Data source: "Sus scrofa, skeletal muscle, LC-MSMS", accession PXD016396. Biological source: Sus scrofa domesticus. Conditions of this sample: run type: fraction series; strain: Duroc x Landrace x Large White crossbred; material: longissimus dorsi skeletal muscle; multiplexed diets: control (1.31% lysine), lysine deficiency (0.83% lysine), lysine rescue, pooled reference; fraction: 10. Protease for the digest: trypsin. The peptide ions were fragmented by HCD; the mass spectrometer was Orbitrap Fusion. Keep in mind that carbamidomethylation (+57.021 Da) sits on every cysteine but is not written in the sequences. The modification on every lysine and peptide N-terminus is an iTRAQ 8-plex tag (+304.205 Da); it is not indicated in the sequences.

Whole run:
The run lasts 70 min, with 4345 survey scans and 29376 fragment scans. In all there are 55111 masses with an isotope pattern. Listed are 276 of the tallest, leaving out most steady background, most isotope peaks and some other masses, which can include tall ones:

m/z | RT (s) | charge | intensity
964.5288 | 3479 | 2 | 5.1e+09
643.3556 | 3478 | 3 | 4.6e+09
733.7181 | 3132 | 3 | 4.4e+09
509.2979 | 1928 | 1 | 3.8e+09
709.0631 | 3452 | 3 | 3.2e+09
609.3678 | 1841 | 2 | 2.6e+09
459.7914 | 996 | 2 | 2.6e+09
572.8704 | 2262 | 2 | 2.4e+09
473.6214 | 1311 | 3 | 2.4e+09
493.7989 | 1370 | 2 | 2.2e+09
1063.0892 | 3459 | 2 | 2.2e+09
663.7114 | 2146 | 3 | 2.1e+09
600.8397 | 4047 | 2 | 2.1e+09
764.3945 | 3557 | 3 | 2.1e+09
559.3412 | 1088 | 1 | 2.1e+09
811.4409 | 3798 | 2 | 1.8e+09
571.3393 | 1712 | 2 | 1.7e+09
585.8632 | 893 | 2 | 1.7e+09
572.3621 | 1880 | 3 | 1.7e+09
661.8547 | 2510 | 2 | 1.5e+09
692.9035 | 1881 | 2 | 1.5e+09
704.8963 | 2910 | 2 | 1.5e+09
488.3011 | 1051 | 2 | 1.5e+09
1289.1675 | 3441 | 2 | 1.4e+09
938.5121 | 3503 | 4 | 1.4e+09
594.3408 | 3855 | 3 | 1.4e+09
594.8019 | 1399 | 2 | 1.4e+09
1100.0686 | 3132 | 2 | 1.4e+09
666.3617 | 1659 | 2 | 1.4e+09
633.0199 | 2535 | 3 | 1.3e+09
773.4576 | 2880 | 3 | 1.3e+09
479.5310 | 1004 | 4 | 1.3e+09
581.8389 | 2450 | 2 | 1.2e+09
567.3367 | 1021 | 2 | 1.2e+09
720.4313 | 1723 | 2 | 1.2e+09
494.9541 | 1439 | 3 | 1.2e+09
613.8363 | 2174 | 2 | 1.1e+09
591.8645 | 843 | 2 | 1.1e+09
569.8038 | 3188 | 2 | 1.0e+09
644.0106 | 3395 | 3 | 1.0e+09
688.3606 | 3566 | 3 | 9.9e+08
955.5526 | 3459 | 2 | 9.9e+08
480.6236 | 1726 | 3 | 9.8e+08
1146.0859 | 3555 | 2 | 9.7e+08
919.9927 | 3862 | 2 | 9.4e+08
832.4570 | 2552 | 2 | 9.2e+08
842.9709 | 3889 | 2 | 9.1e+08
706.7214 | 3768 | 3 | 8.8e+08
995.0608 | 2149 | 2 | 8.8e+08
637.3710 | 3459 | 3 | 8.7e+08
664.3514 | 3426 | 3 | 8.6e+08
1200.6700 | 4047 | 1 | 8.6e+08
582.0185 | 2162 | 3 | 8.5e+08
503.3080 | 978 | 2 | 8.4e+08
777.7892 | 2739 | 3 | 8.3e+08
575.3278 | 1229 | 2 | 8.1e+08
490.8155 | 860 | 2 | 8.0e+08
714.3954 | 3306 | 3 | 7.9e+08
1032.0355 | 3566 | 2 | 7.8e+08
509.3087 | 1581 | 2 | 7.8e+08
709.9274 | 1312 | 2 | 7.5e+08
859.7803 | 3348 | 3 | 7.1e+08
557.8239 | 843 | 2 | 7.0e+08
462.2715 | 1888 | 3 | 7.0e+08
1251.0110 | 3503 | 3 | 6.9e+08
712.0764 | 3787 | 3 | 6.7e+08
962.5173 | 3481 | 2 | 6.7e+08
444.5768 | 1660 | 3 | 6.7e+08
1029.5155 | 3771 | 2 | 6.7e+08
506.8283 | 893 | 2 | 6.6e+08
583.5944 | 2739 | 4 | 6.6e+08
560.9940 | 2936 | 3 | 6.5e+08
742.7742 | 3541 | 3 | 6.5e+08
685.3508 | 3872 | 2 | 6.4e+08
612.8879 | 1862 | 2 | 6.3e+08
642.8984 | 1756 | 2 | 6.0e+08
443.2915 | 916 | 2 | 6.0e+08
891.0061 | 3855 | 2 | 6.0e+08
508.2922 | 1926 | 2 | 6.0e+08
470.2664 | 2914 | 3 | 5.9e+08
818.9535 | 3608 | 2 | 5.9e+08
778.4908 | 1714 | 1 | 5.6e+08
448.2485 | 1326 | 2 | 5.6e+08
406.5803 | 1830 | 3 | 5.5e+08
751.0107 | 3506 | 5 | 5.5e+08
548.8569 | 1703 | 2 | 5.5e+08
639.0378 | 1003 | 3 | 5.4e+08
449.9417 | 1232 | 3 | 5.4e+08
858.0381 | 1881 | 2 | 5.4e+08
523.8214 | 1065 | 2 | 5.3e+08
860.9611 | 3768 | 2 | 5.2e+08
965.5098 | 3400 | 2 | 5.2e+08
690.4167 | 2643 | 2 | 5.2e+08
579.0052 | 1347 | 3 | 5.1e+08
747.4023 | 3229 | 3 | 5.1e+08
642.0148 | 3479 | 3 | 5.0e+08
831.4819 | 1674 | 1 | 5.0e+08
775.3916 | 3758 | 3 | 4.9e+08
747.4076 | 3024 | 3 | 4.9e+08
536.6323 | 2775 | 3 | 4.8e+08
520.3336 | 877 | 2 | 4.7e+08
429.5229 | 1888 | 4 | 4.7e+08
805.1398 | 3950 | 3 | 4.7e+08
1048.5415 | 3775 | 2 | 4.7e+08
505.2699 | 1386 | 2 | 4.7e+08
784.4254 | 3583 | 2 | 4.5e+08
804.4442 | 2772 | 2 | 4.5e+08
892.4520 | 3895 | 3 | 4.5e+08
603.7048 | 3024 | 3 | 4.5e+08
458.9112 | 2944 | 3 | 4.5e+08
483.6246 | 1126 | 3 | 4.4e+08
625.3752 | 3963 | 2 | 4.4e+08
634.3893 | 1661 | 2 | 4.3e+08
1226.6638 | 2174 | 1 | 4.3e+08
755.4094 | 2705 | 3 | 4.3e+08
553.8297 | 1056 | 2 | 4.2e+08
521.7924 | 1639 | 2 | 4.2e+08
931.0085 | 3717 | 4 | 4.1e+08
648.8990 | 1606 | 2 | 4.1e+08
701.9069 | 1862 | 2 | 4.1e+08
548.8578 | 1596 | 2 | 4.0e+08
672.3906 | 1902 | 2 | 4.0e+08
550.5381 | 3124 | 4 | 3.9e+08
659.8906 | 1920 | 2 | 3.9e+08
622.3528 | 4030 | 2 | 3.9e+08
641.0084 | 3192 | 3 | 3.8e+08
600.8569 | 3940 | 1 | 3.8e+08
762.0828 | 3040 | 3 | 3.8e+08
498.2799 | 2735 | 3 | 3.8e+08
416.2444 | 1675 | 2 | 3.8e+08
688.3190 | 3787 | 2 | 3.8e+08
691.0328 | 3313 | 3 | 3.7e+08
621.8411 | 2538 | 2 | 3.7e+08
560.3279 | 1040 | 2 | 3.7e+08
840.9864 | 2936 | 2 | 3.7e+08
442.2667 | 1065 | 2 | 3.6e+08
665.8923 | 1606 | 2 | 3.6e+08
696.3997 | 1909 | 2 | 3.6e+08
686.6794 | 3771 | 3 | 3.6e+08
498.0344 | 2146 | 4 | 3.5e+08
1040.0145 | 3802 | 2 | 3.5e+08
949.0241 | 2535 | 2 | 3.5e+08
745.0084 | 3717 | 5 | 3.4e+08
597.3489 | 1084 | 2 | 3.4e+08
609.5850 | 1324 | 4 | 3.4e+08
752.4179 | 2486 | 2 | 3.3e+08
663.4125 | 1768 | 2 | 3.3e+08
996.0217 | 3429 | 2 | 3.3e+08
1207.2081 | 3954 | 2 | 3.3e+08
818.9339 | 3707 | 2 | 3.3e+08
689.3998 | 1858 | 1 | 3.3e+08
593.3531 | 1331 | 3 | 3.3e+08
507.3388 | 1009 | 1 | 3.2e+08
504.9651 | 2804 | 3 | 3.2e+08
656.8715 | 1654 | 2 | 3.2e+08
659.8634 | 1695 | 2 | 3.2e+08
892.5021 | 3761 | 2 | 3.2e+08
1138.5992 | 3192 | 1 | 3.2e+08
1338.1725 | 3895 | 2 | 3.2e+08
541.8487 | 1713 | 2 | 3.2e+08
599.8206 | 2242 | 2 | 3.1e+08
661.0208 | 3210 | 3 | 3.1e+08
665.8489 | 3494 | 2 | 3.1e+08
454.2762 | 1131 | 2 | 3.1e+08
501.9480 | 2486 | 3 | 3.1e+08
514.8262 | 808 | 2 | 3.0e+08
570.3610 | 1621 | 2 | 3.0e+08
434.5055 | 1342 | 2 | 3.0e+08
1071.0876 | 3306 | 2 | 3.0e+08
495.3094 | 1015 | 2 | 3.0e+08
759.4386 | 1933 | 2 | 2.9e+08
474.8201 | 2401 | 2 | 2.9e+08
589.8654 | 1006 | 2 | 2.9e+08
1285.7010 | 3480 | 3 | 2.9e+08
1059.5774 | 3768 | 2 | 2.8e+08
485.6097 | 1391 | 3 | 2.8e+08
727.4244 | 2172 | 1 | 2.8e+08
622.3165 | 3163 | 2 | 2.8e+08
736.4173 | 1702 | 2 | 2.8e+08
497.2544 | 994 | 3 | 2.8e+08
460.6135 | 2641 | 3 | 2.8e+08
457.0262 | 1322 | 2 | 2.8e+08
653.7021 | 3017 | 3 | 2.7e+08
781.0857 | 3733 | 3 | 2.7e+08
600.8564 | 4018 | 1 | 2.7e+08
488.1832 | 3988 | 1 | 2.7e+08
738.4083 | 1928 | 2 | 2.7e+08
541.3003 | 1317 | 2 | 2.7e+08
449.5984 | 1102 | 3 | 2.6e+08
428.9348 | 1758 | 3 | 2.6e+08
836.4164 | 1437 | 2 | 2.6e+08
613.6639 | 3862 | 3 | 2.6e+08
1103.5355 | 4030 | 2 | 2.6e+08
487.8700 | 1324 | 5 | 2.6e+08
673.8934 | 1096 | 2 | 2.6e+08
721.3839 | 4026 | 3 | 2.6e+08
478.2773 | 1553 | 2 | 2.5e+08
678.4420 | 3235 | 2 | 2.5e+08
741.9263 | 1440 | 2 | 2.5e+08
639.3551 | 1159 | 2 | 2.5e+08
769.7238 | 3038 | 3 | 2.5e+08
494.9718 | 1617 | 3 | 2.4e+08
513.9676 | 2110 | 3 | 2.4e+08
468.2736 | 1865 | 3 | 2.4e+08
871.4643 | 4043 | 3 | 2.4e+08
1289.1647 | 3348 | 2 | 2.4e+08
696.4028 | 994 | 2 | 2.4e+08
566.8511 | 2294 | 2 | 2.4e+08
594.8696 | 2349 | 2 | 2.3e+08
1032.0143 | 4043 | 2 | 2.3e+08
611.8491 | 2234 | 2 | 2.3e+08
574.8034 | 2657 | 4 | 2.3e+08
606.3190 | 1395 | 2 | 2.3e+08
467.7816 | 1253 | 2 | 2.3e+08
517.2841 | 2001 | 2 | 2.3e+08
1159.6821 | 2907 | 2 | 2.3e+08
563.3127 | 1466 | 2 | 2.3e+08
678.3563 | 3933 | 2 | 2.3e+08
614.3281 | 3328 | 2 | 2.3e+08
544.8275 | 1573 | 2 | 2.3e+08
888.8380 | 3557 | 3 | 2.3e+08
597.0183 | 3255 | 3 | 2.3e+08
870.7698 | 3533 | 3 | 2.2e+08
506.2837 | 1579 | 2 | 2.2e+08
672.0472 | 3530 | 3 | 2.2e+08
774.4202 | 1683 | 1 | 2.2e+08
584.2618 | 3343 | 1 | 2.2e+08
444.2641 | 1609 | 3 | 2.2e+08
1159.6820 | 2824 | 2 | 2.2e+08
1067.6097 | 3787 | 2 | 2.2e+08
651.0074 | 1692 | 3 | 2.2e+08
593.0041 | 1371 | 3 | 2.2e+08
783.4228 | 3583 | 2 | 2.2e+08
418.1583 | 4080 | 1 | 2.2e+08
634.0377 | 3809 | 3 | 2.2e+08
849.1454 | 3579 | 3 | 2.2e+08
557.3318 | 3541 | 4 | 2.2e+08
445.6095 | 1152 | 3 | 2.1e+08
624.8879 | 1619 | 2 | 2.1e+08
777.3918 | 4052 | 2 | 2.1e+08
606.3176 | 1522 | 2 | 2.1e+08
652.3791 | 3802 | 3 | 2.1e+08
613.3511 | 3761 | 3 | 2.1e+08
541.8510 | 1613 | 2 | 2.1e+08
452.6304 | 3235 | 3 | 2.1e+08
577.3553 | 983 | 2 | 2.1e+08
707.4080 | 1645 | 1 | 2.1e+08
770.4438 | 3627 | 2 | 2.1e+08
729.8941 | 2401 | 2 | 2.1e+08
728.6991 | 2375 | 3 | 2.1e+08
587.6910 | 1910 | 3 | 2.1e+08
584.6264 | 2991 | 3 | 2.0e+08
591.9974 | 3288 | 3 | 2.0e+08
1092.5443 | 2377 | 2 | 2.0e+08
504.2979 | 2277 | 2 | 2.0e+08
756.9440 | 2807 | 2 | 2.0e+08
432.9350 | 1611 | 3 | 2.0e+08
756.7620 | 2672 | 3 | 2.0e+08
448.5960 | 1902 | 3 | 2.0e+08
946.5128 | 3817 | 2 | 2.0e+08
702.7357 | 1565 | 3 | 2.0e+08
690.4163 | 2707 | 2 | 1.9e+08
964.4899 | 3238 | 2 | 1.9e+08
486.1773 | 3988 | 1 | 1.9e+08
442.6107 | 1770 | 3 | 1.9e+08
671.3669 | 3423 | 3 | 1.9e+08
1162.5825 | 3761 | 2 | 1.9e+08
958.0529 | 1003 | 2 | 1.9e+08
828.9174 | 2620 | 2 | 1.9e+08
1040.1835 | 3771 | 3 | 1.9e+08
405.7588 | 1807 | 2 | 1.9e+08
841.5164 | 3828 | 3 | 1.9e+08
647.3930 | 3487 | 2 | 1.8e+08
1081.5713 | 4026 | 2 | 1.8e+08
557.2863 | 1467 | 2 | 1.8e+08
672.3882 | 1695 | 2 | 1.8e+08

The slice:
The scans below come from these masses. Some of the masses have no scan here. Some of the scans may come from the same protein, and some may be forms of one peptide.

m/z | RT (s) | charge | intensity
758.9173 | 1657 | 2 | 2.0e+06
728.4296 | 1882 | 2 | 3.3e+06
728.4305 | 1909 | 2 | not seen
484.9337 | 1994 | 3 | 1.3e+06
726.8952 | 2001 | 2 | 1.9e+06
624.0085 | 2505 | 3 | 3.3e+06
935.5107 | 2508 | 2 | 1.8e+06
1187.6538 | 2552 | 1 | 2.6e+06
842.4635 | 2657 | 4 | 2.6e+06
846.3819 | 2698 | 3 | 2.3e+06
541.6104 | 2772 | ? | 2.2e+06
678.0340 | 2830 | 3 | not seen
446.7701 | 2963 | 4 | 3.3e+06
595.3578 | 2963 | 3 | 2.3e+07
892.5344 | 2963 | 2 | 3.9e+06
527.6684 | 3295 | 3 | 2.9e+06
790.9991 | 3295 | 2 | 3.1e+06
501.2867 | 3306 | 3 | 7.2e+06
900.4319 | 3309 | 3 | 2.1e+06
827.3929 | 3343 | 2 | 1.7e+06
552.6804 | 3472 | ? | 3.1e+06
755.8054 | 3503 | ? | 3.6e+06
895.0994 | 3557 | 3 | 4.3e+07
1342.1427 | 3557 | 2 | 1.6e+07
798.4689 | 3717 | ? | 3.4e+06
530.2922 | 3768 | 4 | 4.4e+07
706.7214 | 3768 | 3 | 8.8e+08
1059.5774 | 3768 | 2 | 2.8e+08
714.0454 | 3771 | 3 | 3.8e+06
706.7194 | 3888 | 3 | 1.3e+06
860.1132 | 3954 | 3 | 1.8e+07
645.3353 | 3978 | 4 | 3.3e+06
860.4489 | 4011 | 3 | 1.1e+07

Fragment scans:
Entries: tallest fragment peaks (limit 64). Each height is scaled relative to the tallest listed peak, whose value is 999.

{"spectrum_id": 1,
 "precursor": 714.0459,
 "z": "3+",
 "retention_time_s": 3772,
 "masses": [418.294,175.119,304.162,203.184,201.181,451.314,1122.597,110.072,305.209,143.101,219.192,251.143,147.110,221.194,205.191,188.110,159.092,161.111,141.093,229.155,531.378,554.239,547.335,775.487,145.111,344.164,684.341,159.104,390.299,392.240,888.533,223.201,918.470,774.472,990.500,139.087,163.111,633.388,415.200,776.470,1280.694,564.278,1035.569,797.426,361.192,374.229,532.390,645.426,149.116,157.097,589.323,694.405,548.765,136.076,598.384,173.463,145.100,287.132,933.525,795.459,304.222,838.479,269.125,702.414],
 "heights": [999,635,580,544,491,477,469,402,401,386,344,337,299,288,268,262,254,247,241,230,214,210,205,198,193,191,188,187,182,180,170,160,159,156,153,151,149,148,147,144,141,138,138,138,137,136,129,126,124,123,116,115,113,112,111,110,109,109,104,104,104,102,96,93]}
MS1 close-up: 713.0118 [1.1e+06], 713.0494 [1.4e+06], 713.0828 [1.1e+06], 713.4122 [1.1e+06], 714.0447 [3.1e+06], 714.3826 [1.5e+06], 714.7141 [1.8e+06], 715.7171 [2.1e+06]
Putative IDs:
1. IEFTPEQIEEFK with a sodium ion in place of a proton (+21.982 Da) (unlocalised), probability 90%
Annotated peaks: b1 (418.294), y1 (451.314), intact tag (305.209), b2 (547.335), a1 (390.299), b3 (694.405), y2 (598.384), b4 (795.459)

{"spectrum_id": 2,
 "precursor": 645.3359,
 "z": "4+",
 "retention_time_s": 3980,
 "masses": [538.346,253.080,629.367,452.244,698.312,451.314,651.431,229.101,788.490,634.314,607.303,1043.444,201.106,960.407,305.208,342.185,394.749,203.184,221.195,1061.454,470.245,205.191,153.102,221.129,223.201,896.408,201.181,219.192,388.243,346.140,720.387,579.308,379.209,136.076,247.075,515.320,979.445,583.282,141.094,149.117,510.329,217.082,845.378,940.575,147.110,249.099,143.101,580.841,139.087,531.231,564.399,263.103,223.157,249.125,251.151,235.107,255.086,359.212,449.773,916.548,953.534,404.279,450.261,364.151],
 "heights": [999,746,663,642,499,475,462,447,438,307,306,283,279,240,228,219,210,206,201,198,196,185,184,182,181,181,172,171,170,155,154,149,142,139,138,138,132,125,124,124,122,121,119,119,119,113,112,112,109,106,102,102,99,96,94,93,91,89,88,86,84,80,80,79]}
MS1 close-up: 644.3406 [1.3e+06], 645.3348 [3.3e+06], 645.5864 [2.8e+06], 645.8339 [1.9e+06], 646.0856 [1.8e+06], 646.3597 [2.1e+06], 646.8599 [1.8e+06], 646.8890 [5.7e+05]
Putative IDs:
1. M[Oxidation]MDFDTFLPMLQHISK, probability 95%
2. MM[Oxidation]DFDTFLPMLQHISK, probability 5%
Positional isomers that this scan does not fully resolve.
Annotated peaks for the leading candidate: y2 (538.346), y8^2+ (629.367), b1 (452.244), b3 (698.312), y1 (451.314), y3 (651.431), int. PM (229.101), y4 (788.490), b3-CH4SO (634.314), int. PMLQH (607.303), b6-H2O (1043.444), int. PM-CO (201.106), b5 (960.407), int. LPM (342.185), y4^2+ (394.749), b6 (1061.454), int. PMLQ (470.245), int. TF-CO (221.129), b5-CH4SO (896.408), int. FDT-H2O (346.140), int. PMLQHI (720.387), int. LQH (379.209), int. MD (247.075), y6^2+ (515.320), b2 (583.282), int. DT (217.082), b4 (845.378), y7^2+ (580.841), int. DF (263.103), int. HI-CO (223.157), int. TF (249.125), int. HI (251.151), int. DF-CO (235.107), y5-H2O^2+ (449.773), y5 (916.548), y5-NH3^2+ (450.261), int. FDT (364.151)

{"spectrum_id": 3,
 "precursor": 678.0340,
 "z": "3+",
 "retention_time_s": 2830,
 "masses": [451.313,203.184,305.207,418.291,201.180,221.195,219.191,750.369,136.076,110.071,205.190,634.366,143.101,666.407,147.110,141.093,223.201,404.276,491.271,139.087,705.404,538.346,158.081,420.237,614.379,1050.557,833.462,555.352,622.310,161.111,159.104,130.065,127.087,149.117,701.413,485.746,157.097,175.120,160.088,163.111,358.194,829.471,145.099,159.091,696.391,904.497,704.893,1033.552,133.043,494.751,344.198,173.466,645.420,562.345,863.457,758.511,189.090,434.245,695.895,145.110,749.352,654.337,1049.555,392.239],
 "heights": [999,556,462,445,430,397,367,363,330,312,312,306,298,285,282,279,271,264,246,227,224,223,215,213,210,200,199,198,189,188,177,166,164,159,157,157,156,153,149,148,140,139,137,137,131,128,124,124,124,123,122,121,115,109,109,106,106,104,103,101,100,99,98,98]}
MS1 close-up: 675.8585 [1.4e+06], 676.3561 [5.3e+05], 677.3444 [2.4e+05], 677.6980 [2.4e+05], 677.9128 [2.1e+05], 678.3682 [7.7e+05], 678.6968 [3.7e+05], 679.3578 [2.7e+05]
Putative IDs:
1. LHCWSLTQYSK picked at isotope +1, probability 99%
Annotated peaks: y1 (451.313), b1 (418.291), Imm-Y (136.076), Imm-H (110.071), y2 (538.346), b2 (555.352), y3 (701.413), b5-H2O^2+ (485.746), b3^2+ (358.194), y4 (829.471), Imm-W (159.091), Imm-C(cam) (133.043), b5^2+ (494.751)

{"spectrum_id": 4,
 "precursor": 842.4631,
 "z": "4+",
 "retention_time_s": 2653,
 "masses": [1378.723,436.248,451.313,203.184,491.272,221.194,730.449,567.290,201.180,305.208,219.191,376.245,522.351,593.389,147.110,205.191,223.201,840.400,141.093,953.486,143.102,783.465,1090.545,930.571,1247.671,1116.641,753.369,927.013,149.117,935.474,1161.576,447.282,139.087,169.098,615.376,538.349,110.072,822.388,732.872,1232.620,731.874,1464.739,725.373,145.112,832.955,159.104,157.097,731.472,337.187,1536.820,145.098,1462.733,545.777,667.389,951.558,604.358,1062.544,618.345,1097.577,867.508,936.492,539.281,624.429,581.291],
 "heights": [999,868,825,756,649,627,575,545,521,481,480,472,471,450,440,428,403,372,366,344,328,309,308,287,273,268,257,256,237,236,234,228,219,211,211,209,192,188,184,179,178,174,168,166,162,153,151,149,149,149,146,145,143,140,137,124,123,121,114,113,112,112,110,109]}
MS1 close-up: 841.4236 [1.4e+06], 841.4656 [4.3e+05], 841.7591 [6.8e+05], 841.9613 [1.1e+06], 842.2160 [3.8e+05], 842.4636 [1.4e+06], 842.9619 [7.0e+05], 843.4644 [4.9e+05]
Putative IDs:
1. AAPAPAPAPAPAPEPPKEPEFDASK picked at isotope +1, probability 90%
Annotated peaks: y5^2+ (436.248), y1 (451.313), b1 (376.245), b6 (783.465), y11^2+ (927.013), b2 (447.282), b4 (615.376), y2 (538.349), b8 (951.558), y11^3+ (618.345), y7 (1097.577)

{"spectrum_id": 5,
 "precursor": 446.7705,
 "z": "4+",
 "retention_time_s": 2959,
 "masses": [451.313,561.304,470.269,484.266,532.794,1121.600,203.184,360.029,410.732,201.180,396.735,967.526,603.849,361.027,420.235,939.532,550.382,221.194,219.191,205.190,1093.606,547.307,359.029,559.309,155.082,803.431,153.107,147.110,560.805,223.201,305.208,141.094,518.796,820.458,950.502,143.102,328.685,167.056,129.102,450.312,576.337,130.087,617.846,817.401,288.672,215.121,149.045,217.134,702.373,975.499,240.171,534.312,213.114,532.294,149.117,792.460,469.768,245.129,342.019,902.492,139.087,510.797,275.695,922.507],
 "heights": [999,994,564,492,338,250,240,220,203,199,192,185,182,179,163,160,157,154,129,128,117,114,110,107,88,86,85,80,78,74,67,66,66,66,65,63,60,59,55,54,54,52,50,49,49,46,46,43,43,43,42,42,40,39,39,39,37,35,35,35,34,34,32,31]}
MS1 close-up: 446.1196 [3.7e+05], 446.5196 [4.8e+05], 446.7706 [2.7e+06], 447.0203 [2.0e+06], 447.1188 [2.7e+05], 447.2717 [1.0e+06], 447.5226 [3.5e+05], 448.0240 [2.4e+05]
Putative IDs:
1. DRPFFPGLVK, probability 99%
Annotated peaks: y1 (451.313), b7^2+ (561.304), b5^2+ (484.266), b6^2+ (532.794), b7 (1121.600), b4^2+ (410.732), b5 (967.526), b1 (420.235), a5 (939.532), y2 (550.382), a7 (1093.606), b2-NH3 (559.309), int. PG (155.082), b4-NH3 (803.431), b4 (820.458), b5-NH3 (950.502), b3-NH3^2+ (328.685), b2 (576.337), b8^2+ (617.846), b2^2+ (288.672), int. PF-CO (217.134), a4 (792.460), int. PF (245.129), y2^2+ (275.695)

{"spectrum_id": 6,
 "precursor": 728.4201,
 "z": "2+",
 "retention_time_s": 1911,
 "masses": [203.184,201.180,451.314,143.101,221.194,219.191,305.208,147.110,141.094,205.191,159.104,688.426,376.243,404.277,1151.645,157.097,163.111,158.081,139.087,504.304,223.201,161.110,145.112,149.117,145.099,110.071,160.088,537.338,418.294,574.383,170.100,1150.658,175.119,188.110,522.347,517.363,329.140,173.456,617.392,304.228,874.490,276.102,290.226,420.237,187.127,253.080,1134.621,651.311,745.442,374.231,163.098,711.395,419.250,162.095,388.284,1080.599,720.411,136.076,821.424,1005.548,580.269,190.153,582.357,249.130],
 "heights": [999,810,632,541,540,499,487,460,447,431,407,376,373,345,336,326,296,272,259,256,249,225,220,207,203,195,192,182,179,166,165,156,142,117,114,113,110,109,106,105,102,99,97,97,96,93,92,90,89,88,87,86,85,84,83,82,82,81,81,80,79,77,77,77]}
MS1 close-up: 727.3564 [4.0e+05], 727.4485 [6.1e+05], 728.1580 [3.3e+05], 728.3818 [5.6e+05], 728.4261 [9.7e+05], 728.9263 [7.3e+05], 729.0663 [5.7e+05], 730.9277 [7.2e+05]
Putative IDs:
1. AQIQEMK, probability 90%
Annotated peaks: y1 (451.314), b1 (376.243), b2 (504.304), b3 (617.392), b5 (874.490), y4^2+ (420.237), b4 (745.442), y3 (711.395), y6 (1080.599), b6 (1005.548), y2 (582.357)

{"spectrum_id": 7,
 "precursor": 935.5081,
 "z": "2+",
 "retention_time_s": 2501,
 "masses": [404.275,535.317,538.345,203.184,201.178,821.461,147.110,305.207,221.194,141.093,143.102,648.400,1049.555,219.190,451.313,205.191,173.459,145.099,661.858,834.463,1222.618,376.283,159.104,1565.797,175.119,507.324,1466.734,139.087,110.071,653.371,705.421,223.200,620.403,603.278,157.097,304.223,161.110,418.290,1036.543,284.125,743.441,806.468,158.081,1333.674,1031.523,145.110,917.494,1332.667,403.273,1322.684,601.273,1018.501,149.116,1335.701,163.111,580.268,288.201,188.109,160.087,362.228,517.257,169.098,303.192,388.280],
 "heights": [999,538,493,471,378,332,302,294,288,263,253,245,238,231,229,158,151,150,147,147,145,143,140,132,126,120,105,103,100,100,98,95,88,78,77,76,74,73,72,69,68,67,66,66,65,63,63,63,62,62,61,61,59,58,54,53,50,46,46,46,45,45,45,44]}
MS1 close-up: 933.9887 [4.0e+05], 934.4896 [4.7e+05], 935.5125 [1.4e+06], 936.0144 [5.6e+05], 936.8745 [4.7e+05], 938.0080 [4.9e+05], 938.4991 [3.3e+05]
Putative IDs:
1. VMLGETNPADSK, probability 99%
Annotated peaks: b1 (404.275), b2 (535.317), y2 (538.345), y5 (821.461), b3 (648.400), b7 (1049.555), y1 (451.313), b5 (834.463), y9 (1222.618), a1 (376.283), a2 (507.324), y11 (1466.734), y3 (653.371), b4 (705.421), a3 (620.403), y7 (1036.543), a5 (806.468), b10 isotope (1333.674), b6-H2O (917.494), b10 (1332.667), y10 (1335.701)

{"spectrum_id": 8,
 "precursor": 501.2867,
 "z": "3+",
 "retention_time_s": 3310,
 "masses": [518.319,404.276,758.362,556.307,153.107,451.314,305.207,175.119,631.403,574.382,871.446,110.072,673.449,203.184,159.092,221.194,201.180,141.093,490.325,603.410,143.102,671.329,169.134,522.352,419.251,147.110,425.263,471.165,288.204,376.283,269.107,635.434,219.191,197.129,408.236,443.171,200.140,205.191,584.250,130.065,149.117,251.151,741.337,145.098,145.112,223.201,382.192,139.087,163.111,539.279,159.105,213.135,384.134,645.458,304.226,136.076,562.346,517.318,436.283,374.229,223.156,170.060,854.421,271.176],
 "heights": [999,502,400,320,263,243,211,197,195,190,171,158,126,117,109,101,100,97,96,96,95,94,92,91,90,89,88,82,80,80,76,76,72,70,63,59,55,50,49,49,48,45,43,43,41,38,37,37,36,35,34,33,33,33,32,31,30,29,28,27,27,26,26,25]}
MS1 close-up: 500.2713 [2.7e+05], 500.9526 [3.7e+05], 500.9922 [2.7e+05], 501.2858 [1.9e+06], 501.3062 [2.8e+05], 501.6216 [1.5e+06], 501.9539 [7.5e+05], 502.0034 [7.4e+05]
Putative IDs:
1. VNILSDMHLR, probability 99%
Annotated peaks: b2 (518.319), b1 (404.276), y6 (758.362), y4 (556.307), y1 (175.119), b3 (631.403), y7 (871.446), Imm-H (110.072), a2 (490.325), a3 (603.410), y5 (671.329), y3 (425.263), int. SDMH (471.165), y2 (288.204), a1 (376.283), int. MH (269.107), y3-NH3 (408.236), int. HL (251.151), y6-NH3 (741.337), int. MHL (382.192), y4-NH3 (539.279), y3^2+ (213.135), int. DMH (384.134), int. HL-CO (223.156), y7-NH3 (854.421), y2-NH3 (271.176)

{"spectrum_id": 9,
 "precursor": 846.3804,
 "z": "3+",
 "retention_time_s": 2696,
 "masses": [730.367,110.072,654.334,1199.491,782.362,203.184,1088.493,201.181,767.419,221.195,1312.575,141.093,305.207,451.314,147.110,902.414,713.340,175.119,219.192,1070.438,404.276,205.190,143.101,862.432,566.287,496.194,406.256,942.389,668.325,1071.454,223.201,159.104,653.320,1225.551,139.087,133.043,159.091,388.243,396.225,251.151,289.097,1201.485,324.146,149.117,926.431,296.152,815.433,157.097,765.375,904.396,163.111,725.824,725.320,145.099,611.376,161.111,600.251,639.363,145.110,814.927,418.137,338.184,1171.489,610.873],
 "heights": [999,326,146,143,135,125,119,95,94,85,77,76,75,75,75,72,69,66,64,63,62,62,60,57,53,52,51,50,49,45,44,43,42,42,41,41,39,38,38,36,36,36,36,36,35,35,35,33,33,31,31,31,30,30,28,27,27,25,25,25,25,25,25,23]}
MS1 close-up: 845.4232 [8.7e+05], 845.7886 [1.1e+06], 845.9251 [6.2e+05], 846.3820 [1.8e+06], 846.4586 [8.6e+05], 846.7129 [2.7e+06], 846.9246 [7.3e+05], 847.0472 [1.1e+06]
Putative IDs:
1. TCSECQELHWGDPGLQCR, probability 99%
Annotated peaks: y6 (730.367), Imm-H (110.072), b7 (1199.491), b4 (782.362), y9 (1088.493), b8 (1312.575), y8 (902.414), y6-NH3 (713.340), y1 (175.119), b6 (1070.438), b2 (566.287), int. HWGD (496.194), b1 (406.256), b5 (942.389), y9-NH3 (1071.454), b3 (653.320), y10 (1225.551), Imm-C(cam) (133.043), Imm-W (159.091), int. PGLQ (396.225), int. LH (251.151), int. CQ (289.097), int. HW (324.146), b12^2+ (904.396), y12-NH3^2+ (725.824), b9^2+ (725.320), int. ECQ (418.137), a7 (1171.489)

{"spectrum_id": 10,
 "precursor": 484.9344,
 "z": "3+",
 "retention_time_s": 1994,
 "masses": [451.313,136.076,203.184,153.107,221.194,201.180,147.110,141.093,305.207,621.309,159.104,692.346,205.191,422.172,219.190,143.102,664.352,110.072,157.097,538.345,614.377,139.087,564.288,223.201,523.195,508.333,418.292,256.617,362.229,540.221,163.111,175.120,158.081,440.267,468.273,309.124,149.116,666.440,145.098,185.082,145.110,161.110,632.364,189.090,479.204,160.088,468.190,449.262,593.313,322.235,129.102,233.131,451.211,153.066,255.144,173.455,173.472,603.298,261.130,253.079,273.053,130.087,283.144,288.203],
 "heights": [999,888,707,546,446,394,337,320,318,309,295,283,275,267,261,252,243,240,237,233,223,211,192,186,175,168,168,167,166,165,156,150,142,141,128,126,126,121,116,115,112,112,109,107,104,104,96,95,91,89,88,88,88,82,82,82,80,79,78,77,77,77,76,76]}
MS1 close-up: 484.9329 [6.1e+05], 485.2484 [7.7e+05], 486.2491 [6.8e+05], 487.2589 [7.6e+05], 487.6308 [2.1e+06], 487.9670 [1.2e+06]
Putative IDs:
1. GSN[Deamidated]GAFYK, probability 99%
Annotated peaks: y1 (451.313), Imm-Y (136.076), intact tag (305.207), b4 (621.309), b5 (692.346), a5 (664.352), y2 (614.377), b3 (564.288), b1 (362.229), b2 (449.262), a4 (593.313), b4-H2O (603.298)

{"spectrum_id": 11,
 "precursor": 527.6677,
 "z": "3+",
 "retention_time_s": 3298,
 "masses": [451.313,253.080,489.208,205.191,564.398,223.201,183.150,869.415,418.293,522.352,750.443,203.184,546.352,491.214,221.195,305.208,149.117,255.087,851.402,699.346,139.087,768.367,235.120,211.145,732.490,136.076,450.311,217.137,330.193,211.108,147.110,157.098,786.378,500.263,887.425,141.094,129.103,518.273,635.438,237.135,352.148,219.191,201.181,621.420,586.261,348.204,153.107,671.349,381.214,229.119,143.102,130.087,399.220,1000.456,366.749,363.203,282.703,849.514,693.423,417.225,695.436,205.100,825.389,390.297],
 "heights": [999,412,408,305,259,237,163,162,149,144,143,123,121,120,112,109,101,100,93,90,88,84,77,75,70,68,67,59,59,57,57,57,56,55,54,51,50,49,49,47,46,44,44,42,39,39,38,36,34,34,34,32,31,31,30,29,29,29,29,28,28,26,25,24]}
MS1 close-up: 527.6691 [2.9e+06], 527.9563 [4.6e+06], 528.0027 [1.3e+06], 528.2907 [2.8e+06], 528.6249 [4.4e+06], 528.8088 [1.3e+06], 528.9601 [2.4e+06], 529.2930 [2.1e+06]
Putative IDs:
1. IQFGVPLAK, probability 99%
Annotated peaks: y1 (451.313), b1 (418.293), y2 (522.352), b4 (750.443), b2 (546.352), y4 (732.490), y3 (635.438), y4^2+ (366.749), b5 (849.514), b3 (693.423), a1 (390.297)

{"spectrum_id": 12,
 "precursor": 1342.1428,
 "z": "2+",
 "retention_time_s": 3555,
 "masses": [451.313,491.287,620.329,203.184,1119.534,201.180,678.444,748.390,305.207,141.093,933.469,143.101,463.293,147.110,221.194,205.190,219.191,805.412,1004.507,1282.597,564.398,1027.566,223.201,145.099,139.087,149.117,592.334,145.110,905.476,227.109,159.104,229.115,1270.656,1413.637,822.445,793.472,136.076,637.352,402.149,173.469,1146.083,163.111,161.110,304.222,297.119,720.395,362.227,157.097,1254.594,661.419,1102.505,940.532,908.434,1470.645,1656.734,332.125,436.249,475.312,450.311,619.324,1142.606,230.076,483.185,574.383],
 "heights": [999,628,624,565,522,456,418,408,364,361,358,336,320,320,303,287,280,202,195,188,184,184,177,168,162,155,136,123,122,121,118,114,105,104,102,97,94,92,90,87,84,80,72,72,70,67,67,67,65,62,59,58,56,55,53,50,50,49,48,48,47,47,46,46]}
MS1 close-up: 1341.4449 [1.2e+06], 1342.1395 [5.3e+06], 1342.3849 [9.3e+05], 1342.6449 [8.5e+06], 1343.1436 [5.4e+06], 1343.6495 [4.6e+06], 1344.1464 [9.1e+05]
Putative IDs:
1. WEQGQADYMGADSFDNIK, probability 99%
Annotated peaks: y1 (451.313), b1 (491.287), b2 (620.329), b7 (1119.534), y3 (678.444), b3 (748.390), b5 (933.469), a1 (463.293), b4 (805.412), b6 (1004.507), b8 (1282.597), y2 (564.398), y6 (1027.566), a2 (592.334), a5 (905.476), y9 (1270.656), b9 (1413.637), y4 (793.472), Imm-Y (136.076), a3 (720.395), a8 (1254.594), y3-NH3 (661.419), b7-NH3 (1102.505), y5 (940.532), b10 (1470.645), b12 (1656.734), y7 (1142.606), int. DN (230.076)

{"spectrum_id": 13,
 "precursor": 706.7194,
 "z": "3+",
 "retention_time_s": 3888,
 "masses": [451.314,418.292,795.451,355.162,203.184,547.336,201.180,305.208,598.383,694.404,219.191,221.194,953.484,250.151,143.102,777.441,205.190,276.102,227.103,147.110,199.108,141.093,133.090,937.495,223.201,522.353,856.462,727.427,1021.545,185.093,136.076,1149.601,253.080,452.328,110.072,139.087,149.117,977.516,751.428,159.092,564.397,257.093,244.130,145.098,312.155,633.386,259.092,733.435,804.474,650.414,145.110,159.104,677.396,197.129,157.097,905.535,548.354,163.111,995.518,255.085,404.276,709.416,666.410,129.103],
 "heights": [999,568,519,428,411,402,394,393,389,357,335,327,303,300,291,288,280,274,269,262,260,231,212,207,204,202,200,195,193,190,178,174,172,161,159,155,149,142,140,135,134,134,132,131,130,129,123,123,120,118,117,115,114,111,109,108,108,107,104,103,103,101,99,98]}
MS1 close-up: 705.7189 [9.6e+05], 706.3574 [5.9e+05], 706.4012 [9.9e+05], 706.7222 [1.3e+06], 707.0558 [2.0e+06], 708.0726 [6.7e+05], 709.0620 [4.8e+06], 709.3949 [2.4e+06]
Against scan 1, this peptide measures about 21.98 Da lighter. The peaks in common include that scan's b1, b2, b3, b4, y1 and y2.
Putative IDs:
1. IEFTPEQIEEFK, probability 99%
Annotated peaks: y1 (451.314), b1 (418.292), b4 (795.451), int. PEQ (355.162), b2 (547.336), intact tag (305.208), y2 (598.383), b3 (694.404), b4-H2O (777.441), y4 (856.462), y3 (727.427), b6 (1021.545), b7 (1149.601), y3-H2O (709.416), a3 (666.410)

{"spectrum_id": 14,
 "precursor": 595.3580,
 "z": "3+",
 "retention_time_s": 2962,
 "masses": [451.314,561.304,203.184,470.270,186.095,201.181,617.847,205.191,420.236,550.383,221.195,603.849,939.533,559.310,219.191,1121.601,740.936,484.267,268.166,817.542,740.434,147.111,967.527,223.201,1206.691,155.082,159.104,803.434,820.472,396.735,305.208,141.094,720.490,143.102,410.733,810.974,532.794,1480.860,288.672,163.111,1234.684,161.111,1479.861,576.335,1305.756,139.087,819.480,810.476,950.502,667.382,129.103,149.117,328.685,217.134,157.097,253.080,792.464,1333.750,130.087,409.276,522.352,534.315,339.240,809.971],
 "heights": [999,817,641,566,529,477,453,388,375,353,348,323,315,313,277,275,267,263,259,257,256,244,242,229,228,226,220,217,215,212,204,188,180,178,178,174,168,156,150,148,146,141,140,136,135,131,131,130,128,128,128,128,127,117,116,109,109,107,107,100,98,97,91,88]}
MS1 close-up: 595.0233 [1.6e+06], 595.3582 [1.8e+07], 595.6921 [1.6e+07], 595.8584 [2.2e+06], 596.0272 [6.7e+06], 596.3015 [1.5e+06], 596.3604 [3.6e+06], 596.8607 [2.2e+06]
The same neutral mass as scan 5, at another charge and at about the same time. The peaks in common include that scan's b5, b5^2+, b6^2+, b7, b7^2+, b8^2+, y1 and y2.
Putative IDs:
1. DRPFFPGLVK, probability 99%
Annotated peaks: y1 (451.314), b7^2+ (561.304), b8^2+ (617.847), b1 (420.236), y2 (550.383), a5 (939.533), b2-NH3 (559.310), b7 (1121.601), b5^2+ (484.267), int. PGL (268.166), y5 (817.542), b5 (967.527), a8 (1206.691), int. PG (155.082), b4-NH3 (803.434), y4 (720.490), b4^2+ (410.733), b6^2+ (532.794), b2^2+ (288.672), b8 (1234.684), b2 (576.335), a9 (1305.756), b5-NH3 (950.502), b9^2+ (667.382), b3-NH3^2+ (328.685), b9 (1333.750), y5^2+ (409.276)

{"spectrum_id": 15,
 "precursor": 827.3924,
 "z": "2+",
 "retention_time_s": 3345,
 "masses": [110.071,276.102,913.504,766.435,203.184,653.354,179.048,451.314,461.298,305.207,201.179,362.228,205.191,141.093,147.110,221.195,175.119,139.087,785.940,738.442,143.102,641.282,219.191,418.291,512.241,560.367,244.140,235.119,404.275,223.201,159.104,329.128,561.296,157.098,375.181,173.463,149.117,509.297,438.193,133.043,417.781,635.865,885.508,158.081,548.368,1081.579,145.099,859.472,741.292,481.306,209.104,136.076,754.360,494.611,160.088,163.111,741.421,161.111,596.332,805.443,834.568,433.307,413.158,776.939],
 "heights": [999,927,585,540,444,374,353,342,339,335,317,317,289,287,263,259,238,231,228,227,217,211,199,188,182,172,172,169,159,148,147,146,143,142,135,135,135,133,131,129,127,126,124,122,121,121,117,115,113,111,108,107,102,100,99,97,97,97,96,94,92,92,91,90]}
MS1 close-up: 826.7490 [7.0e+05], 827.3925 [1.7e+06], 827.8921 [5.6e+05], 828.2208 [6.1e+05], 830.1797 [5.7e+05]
Putative IDs:
1. GFSGIFPACHPC, probability 99%
Annotated peaks: Imm-H (110.071), y2 (276.102), b6 (913.504), b5 (766.435), b4 (653.354), y1 (179.048), b1 (362.228), a5 (738.442), int. PAC (329.128), b2 (509.297), Imm-C(cam) (133.043), a6 (885.508), b8 (1081.579), y6 (741.292), a2 (481.306), b3 (596.332), y3 (413.158)

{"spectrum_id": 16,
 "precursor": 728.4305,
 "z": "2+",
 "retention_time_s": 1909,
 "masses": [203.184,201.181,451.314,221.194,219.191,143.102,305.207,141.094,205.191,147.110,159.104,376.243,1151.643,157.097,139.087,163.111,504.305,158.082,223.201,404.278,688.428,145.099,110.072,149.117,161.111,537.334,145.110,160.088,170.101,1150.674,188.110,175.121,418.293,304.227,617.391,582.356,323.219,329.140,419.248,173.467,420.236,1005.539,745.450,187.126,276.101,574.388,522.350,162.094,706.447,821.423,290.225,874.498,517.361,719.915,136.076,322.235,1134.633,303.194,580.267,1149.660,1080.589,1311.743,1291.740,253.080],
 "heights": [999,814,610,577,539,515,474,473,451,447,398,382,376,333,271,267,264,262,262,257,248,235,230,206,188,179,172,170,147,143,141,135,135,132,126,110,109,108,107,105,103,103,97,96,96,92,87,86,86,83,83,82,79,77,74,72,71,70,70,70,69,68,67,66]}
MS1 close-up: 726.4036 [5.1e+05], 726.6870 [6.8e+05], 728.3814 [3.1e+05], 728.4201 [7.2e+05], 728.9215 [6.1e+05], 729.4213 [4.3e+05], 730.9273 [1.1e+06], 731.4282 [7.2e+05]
The same precursor as scan 6 and at about the same time. Recurring here: scan 6's b3, b4, b5, b6, y1, y2, y4^2+ and y6.
Putative IDs:
1. AQIQEMK, probability 90%
Annotated peaks: y1 (451.314), b1 (376.243), b2 (504.305), b3 (617.391), y2 (582.356), y4^2+ (420.236), b6 (1005.539), b4 (745.450), b5 (874.498), prec-NH3^2+ (719.915), y6 (1080.589)

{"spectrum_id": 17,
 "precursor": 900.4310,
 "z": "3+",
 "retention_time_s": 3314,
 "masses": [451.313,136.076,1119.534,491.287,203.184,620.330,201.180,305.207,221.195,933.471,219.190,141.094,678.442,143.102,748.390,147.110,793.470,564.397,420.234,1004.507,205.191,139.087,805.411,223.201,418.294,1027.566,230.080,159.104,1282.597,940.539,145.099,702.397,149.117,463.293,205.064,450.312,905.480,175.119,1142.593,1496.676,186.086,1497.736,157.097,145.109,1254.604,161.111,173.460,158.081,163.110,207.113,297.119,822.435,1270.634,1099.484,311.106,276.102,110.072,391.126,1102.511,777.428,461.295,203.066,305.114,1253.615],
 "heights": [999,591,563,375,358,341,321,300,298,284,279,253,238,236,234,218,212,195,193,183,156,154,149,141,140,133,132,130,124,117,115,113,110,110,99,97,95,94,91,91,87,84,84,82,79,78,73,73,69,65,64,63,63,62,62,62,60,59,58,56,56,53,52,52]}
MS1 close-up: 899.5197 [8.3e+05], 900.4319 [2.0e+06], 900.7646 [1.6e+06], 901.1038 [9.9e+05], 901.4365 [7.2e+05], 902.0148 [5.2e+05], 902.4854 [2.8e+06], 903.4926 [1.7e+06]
Compared with scan 12, this peptide measures about 16.00 Da heavier. Shared peaks include scan 12's b8, y1, y2, y3, y4, y5, y6 and y7.
Putative IDs:
1. WEQGQADYM[Oxidation]GADSFDNIK, probability 99%
Annotated peaks: y1 (451.313), Imm-Y (136.076), b7 (1119.534), b1 (491.287), b2 (620.330), b5 (933.471), y3 (678.442), b3 (748.390), y4 (793.470), y2 (564.397), b6 (1004.507), b4 (805.411), y6 (1027.566), b8 (1282.597), y5 (940.539), a1 (463.293), int. M[Oxidation]G (205.064), a5 (905.480), y7 (1142.593), int. QG (186.086), a8 (1254.604), int. YM[Oxidation] (311.106), int. M[Oxidation]GA (276.102), int. M[Oxidation]GAD (391.126), b7-NH3 (1102.511), int. DS (203.066), y9-NH3 (1253.615)

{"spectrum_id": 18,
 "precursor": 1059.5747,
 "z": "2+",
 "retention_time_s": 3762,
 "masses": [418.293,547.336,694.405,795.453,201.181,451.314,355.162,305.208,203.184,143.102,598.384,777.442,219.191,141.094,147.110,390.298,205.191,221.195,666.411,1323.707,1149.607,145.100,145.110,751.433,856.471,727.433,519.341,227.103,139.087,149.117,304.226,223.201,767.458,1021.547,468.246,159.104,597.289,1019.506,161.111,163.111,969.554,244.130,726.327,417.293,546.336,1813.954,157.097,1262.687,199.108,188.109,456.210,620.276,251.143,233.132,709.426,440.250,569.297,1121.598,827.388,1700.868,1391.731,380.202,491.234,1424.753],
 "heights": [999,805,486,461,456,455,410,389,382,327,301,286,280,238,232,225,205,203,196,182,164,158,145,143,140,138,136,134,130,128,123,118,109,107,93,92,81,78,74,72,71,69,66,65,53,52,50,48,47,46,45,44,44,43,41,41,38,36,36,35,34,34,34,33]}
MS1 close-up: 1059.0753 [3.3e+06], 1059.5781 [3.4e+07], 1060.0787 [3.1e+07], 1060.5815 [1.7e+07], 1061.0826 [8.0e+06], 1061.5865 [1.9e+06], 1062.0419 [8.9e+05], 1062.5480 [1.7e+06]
The same neutral mass as scan 13, in a different charge state, but 2 min earlier. The peaks in common include scan 13's b3, b4, b6, b7, y1, y2, y3 and y4.
Putative IDs:
1. IEFTPEQIEEFK, probability 99%
Annotated peaks: b1 (418.293), b2 (547.336), b3 (694.405), b4 (795.453), y1 (451.314), int. PEQ (355.162), y2 (598.384), b4-H2O (777.442), a1 (390.298), a3 (666.411), y8 (1323.707), b7 (1149.607), y4 (856.471), y3 (727.433), a2 (519.341), int. PE (227.103), a4 (767.458), b6 (1021.547), int. PEQI (468.246), int. PEQIE (597.289), y5 (969.554), int. PEQIEE (726.327), b8 (1262.687), int. TP (199.108), int. TPEQ (456.210), y11 (1700.868), b9 (1391.731), y9 (1424.753)

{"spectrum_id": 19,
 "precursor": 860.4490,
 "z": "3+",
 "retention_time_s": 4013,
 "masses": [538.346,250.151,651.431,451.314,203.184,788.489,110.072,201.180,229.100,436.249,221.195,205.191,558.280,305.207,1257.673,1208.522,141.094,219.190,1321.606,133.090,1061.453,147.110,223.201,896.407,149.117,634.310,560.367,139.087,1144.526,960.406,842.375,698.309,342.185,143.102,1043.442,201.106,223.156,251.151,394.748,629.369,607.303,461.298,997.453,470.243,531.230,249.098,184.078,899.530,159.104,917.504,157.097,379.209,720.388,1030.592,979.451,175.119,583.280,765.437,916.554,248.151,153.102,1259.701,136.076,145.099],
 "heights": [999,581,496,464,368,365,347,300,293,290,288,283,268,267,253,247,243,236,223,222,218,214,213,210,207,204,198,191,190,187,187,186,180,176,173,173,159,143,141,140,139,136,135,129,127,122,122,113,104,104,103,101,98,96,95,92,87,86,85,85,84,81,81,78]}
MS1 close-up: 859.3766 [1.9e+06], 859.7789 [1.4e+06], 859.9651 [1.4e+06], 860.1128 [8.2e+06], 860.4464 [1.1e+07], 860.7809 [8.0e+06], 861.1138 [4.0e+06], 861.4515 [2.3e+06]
Putative IDs:
1. MM[Oxidation]DFDTFLPMLQHISK picked at isotope +1, probability 90%
2. M[Oxidation]MDFDTFLPMLQHISK picked at isotope +1, probability 10%
Positional isomers that this scan does not fully resolve.
Annotated peaks for the leading candidate: y2 (538.346), y3 (651.431), y1 (451.314), y4 (788.489), Imm-H (110.072), b1 (436.249), b7 (1208.522), b8 (1321.606), b6 (1061.453), b5-CH4SO (896.407), b3-CH4SO (634.310), b7-CH4SO (1144.526), b5 (960.406), b3 (698.309), int. LPM (342.185), b6-H2O (1043.442), y4^2+ (394.748), y8^2+ (629.369), int. PMLQH (607.303), b6-CH4SO (997.453), int. PMLQ (470.243), y5-NH3 (899.530), int. LQH (379.209), int. PMLQHI (720.388), b2 (583.280), y5 (916.554)

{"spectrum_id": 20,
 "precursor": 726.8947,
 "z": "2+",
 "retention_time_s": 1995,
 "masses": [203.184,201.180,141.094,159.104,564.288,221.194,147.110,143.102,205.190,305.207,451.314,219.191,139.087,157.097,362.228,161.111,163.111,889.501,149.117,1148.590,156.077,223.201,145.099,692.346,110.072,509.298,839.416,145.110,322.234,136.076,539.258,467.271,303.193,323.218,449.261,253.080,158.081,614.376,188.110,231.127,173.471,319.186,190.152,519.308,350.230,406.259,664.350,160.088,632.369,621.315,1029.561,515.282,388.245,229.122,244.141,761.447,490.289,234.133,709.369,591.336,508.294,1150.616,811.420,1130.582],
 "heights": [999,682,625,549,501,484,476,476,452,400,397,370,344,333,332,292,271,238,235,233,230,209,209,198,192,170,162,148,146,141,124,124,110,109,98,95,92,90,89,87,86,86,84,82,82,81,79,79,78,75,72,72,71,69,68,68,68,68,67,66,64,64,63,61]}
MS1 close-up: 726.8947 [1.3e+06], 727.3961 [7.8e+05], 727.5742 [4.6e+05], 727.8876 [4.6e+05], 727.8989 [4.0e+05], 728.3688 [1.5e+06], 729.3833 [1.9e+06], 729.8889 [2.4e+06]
The same neutral mass as scan 10, in a different charge state and at about the same time. Shared peaks include scan 10's b1, b2, b3, b4, b5, y1 and y2.
Putative IDs:
1. GSN[Deamidated]GAFYK, probability 99%
Annotated peaks: b3 (564.288), y1 (451.314), b1 (362.228), y5 (889.501), b5 (692.346), b6 (839.416), Imm-Y (136.076), b2 (449.261), y2 (614.376), a5 (664.350), b4 (621.315), y3 (761.447), a6 (811.420)

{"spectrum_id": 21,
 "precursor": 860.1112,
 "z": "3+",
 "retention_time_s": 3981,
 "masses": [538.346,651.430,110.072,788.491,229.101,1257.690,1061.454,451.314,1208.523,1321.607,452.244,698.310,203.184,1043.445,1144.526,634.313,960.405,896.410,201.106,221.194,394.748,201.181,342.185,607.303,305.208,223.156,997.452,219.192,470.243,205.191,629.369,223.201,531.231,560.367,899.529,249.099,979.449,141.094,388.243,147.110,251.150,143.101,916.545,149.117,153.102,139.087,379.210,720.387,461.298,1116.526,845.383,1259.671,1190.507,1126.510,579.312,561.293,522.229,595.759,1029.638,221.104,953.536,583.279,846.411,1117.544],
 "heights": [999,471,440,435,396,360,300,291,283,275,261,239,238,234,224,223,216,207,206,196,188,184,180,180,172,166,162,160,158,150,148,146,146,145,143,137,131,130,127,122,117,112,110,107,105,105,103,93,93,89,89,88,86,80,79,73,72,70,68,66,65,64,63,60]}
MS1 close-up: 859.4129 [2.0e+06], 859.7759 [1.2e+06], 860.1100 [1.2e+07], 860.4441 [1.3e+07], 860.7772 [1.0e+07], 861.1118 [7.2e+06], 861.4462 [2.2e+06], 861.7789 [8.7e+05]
Same neutral mass as scan 2, in a different charge state and at about the same time. Recurring here: scan 2's b6, y1, y2, y3, y4, y4^2+, y5 and y8^2+.
Putative IDs:
1. M[Oxidation]MDFDTFLPMLQHISK, probability 90%
2. MM[Oxidation]DFDTFLPMLQHISK, probability 5%
Positional isomers that this scan does not fully resolve.
Annotated peaks for the leading candidate: y2 (538.346), y3 (651.430), Imm-H (110.072), y4 (788.491), int. PM (229.101), b6 (1061.454), y1 (451.314), b7 (1208.523), b8 (1321.607), b1 (452.244), b3 (698.310), b6-H2O (1043.445), b7-CH4SO (1144.526), b3-CH4SO (634.313), b5 (960.405), b5-CH4SO (896.410), int. PM-CO (201.106), y4^2+ (394.748), int. LPM (342.185), int. PMLQH (607.303), int. HI-CO (223.156), b6-CH4SO (997.452), int. PMLQ (470.243), y8^2+ (629.369), y5-NH3 (899.529), int. HI (251.150), y5 (916.545), int. LQH (379.210), int. PMLQHI (720.387), b4 (845.383), b7-H2O (1190.507), y6 (1029.638), b2 (583.279)

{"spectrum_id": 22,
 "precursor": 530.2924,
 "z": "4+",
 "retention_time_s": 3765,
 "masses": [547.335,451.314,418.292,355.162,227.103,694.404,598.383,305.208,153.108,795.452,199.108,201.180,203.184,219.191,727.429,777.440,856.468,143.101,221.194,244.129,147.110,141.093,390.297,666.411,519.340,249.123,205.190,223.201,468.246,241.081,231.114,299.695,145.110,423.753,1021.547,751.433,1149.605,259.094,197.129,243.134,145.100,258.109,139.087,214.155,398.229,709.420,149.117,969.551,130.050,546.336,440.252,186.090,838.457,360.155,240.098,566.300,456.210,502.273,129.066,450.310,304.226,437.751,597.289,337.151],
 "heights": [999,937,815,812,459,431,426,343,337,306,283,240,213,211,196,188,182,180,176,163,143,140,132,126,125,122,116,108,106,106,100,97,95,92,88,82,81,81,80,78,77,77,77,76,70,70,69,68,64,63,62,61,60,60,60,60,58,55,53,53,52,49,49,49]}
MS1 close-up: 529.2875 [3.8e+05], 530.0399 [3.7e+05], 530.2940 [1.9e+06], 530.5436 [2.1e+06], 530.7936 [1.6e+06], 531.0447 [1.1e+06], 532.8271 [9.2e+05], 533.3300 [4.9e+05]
Same neutral mass as scan 13, in a different charge state, but 2 min earlier. The peaks in common include scan 13's b3, b4, b6, b7, y1, y2, y3 and y4.
Putative IDs:
1. IEFTPEQIEEFK, probability 99%
Annotated peaks: b2 (547.335), y1 (451.314), b1 (418.292), int. PEQ (355.162), int. PE (227.103), b3 (694.404), y2 (598.383), b4 (795.452), int. TP (199.108), y3 (727.429), b4-H2O (777.440), y4 (856.468), a1 (390.297), a3 (666.411), a2 (519.340), int. FT (249.123), int. PEQI (468.246), int. FT-H2O (231.114), y2^2+ (299.695), b6 (1021.547), b7 (1149.605), int. IE (243.134), int. EQ (258.109), y3-H2O (709.420), y5 (969.551), y4-H2O (838.457), int. EQ-H2O (240.098), int. TPEQ (456.210), int. PEQIE (597.289), int. PEQ-H2O (337.151)

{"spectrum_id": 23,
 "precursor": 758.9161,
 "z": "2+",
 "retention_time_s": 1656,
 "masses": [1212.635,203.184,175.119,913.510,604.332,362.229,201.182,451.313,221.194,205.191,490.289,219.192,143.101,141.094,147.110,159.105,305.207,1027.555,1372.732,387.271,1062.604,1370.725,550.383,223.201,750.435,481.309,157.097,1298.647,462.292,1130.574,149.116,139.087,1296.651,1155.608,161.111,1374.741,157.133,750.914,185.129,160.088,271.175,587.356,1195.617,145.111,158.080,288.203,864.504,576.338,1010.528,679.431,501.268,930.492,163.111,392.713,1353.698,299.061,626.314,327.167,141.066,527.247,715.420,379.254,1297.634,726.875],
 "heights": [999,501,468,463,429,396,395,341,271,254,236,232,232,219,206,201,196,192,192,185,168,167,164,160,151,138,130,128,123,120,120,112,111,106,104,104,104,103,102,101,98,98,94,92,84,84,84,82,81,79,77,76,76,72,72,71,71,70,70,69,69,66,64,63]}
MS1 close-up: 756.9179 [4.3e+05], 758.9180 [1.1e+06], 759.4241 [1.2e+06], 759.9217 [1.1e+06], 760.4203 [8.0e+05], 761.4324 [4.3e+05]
Putative IDs:
1. GQNPTQAEVLR, probability 99%
Annotated peaks: b9-NH3 (1212.635), y1 (175.119), y8 (913.510), b3 (604.332), b1 (362.229), b2 (490.289), y9 (1027.555), y3 (387.271), a2 (462.292), b8 (1130.574), y10 (1155.608), y2-NH3 (271.175), y5 (587.356), y2 (288.203), a3 (576.338), y9-NH3 (1010.528), b6 (930.492), int. PTQAEV (626.314), int. PTQ (327.167), int. PTQAE (527.247), y6 (715.420)

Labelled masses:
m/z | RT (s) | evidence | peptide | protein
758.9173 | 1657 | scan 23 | GQNPTQAEVLR | MYL3
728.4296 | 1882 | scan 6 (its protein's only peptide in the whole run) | AQIQEMK | CCDC25 (rests on one peptide)
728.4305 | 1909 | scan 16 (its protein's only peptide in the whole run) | AQIQEMK | CCDC25 (rests on one peptide)
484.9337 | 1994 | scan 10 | GSN[Deamidated]GAFYK | FXR1
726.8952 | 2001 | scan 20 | GSN[Deamidated]GAFYK | FXR1
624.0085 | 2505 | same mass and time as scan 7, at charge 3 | VMLGETNPADSK | NME2
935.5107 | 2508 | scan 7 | VMLGETNPADSK | NME2
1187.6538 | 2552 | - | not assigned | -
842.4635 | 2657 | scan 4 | AAPAPAPAPAPAPEPPKEPEFDASK picked at isotope +1 | MYL3
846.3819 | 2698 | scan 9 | TCSECQELHWGDPGLQCR | LAMB2
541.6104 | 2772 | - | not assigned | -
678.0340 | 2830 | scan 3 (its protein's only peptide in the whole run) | LHCWSLTQYSK picked at isotope +1 | glycogenin glucosyltransferase (A0A480PWJ1) (rests on one peptide)
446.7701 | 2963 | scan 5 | DRPFFPGLVK | NME2
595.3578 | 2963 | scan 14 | DRPFFPGLVK | NME2
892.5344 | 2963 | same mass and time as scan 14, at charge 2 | DRPFFPGLVK | NME2
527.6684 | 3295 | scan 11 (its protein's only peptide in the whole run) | IQFGVPLAK | GCDH (rests on one peptide)
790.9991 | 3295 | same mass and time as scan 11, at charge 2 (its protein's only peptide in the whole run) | IQFGVPLAK | GCDH (rests on one peptide)
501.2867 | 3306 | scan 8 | VNILSDMHLR | FXR1
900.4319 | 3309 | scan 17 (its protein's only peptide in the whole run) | WEQGQADYM[Oxidation]GADSFDNIK | glycogenin glucosyltransferase (A0A480PWJ1) (rests on one peptide)
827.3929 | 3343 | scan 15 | GFSGIFPACHPC | LAMB2
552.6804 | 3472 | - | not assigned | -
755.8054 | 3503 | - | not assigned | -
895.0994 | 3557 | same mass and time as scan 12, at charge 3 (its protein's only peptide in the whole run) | WEQGQADYMGADSFDNIK | glycogenin glucosyltransferase (A0A480PWJ1) (rests on one peptide)
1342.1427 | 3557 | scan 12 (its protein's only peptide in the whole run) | WEQGQADYMGADSFDNIK | glycogenin glucosyltransferase (A0A480PWJ1) (rests on one peptide)
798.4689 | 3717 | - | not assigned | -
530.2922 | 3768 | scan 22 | IEFTPEQIEEFK | MYL3
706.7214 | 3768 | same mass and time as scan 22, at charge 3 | IEFTPEQIEEFK | MYL3
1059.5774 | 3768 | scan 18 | IEFTPEQIEEFK | MYL3
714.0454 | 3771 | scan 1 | IEFTPEQIEEFK with a sodium ion in place of a proton (+21.982 Da) (unlocalised) | MYL3
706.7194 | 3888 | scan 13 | IEFTPEQIEEFK | MYL3
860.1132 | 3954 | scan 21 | M[Oxidation]MDFDTFLPMLQHISK (site uncertain) | MYL3
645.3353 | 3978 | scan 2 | M[Oxidation]MDFDTFLPMLQHISK (site uncertain) | MYL3
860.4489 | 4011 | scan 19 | MM[Oxidation]DFDTFLPMLQHISK picked at isotope +1 (site uncertain) | MYL3

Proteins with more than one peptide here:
- Scans 1, 2, 4, 13, 18, 19, 21, 22 and 23: 4 peptides of Myosin light chain 3 (MYL3, A0A8D1E7N7). These scans cover residues 60-84, 87-98, 127-137 and 151-166 of its 238 residues.
- Scans 3, 12 and 17: 2 peptides of glycogenin glucosyltransferase (A0A480PWJ1). These scans cover residues 87-97 and 325-342 of its 350 residues.
- Scans 5, 7 and 14: 2 peptides of Nucleoside diphosphate kinase B (NME2, Q2EN76). These scans cover residues 57-66 and 89-100 of its 152 residues.
- Scans 8, 10 and 20: 2 peptides of RNA-binding protein FXR1 (FXR1, A0A8D1A521). These scans cover residues 10-17 and 181-190 of its 677 residues.
- Scans 9 and 15: 2 peptides of Laminin subunit beta-2 (LAMB2, A0A8D0Q8X1). These scans cover residues 1212-1229 and 1267-1278 of its 1886 residues.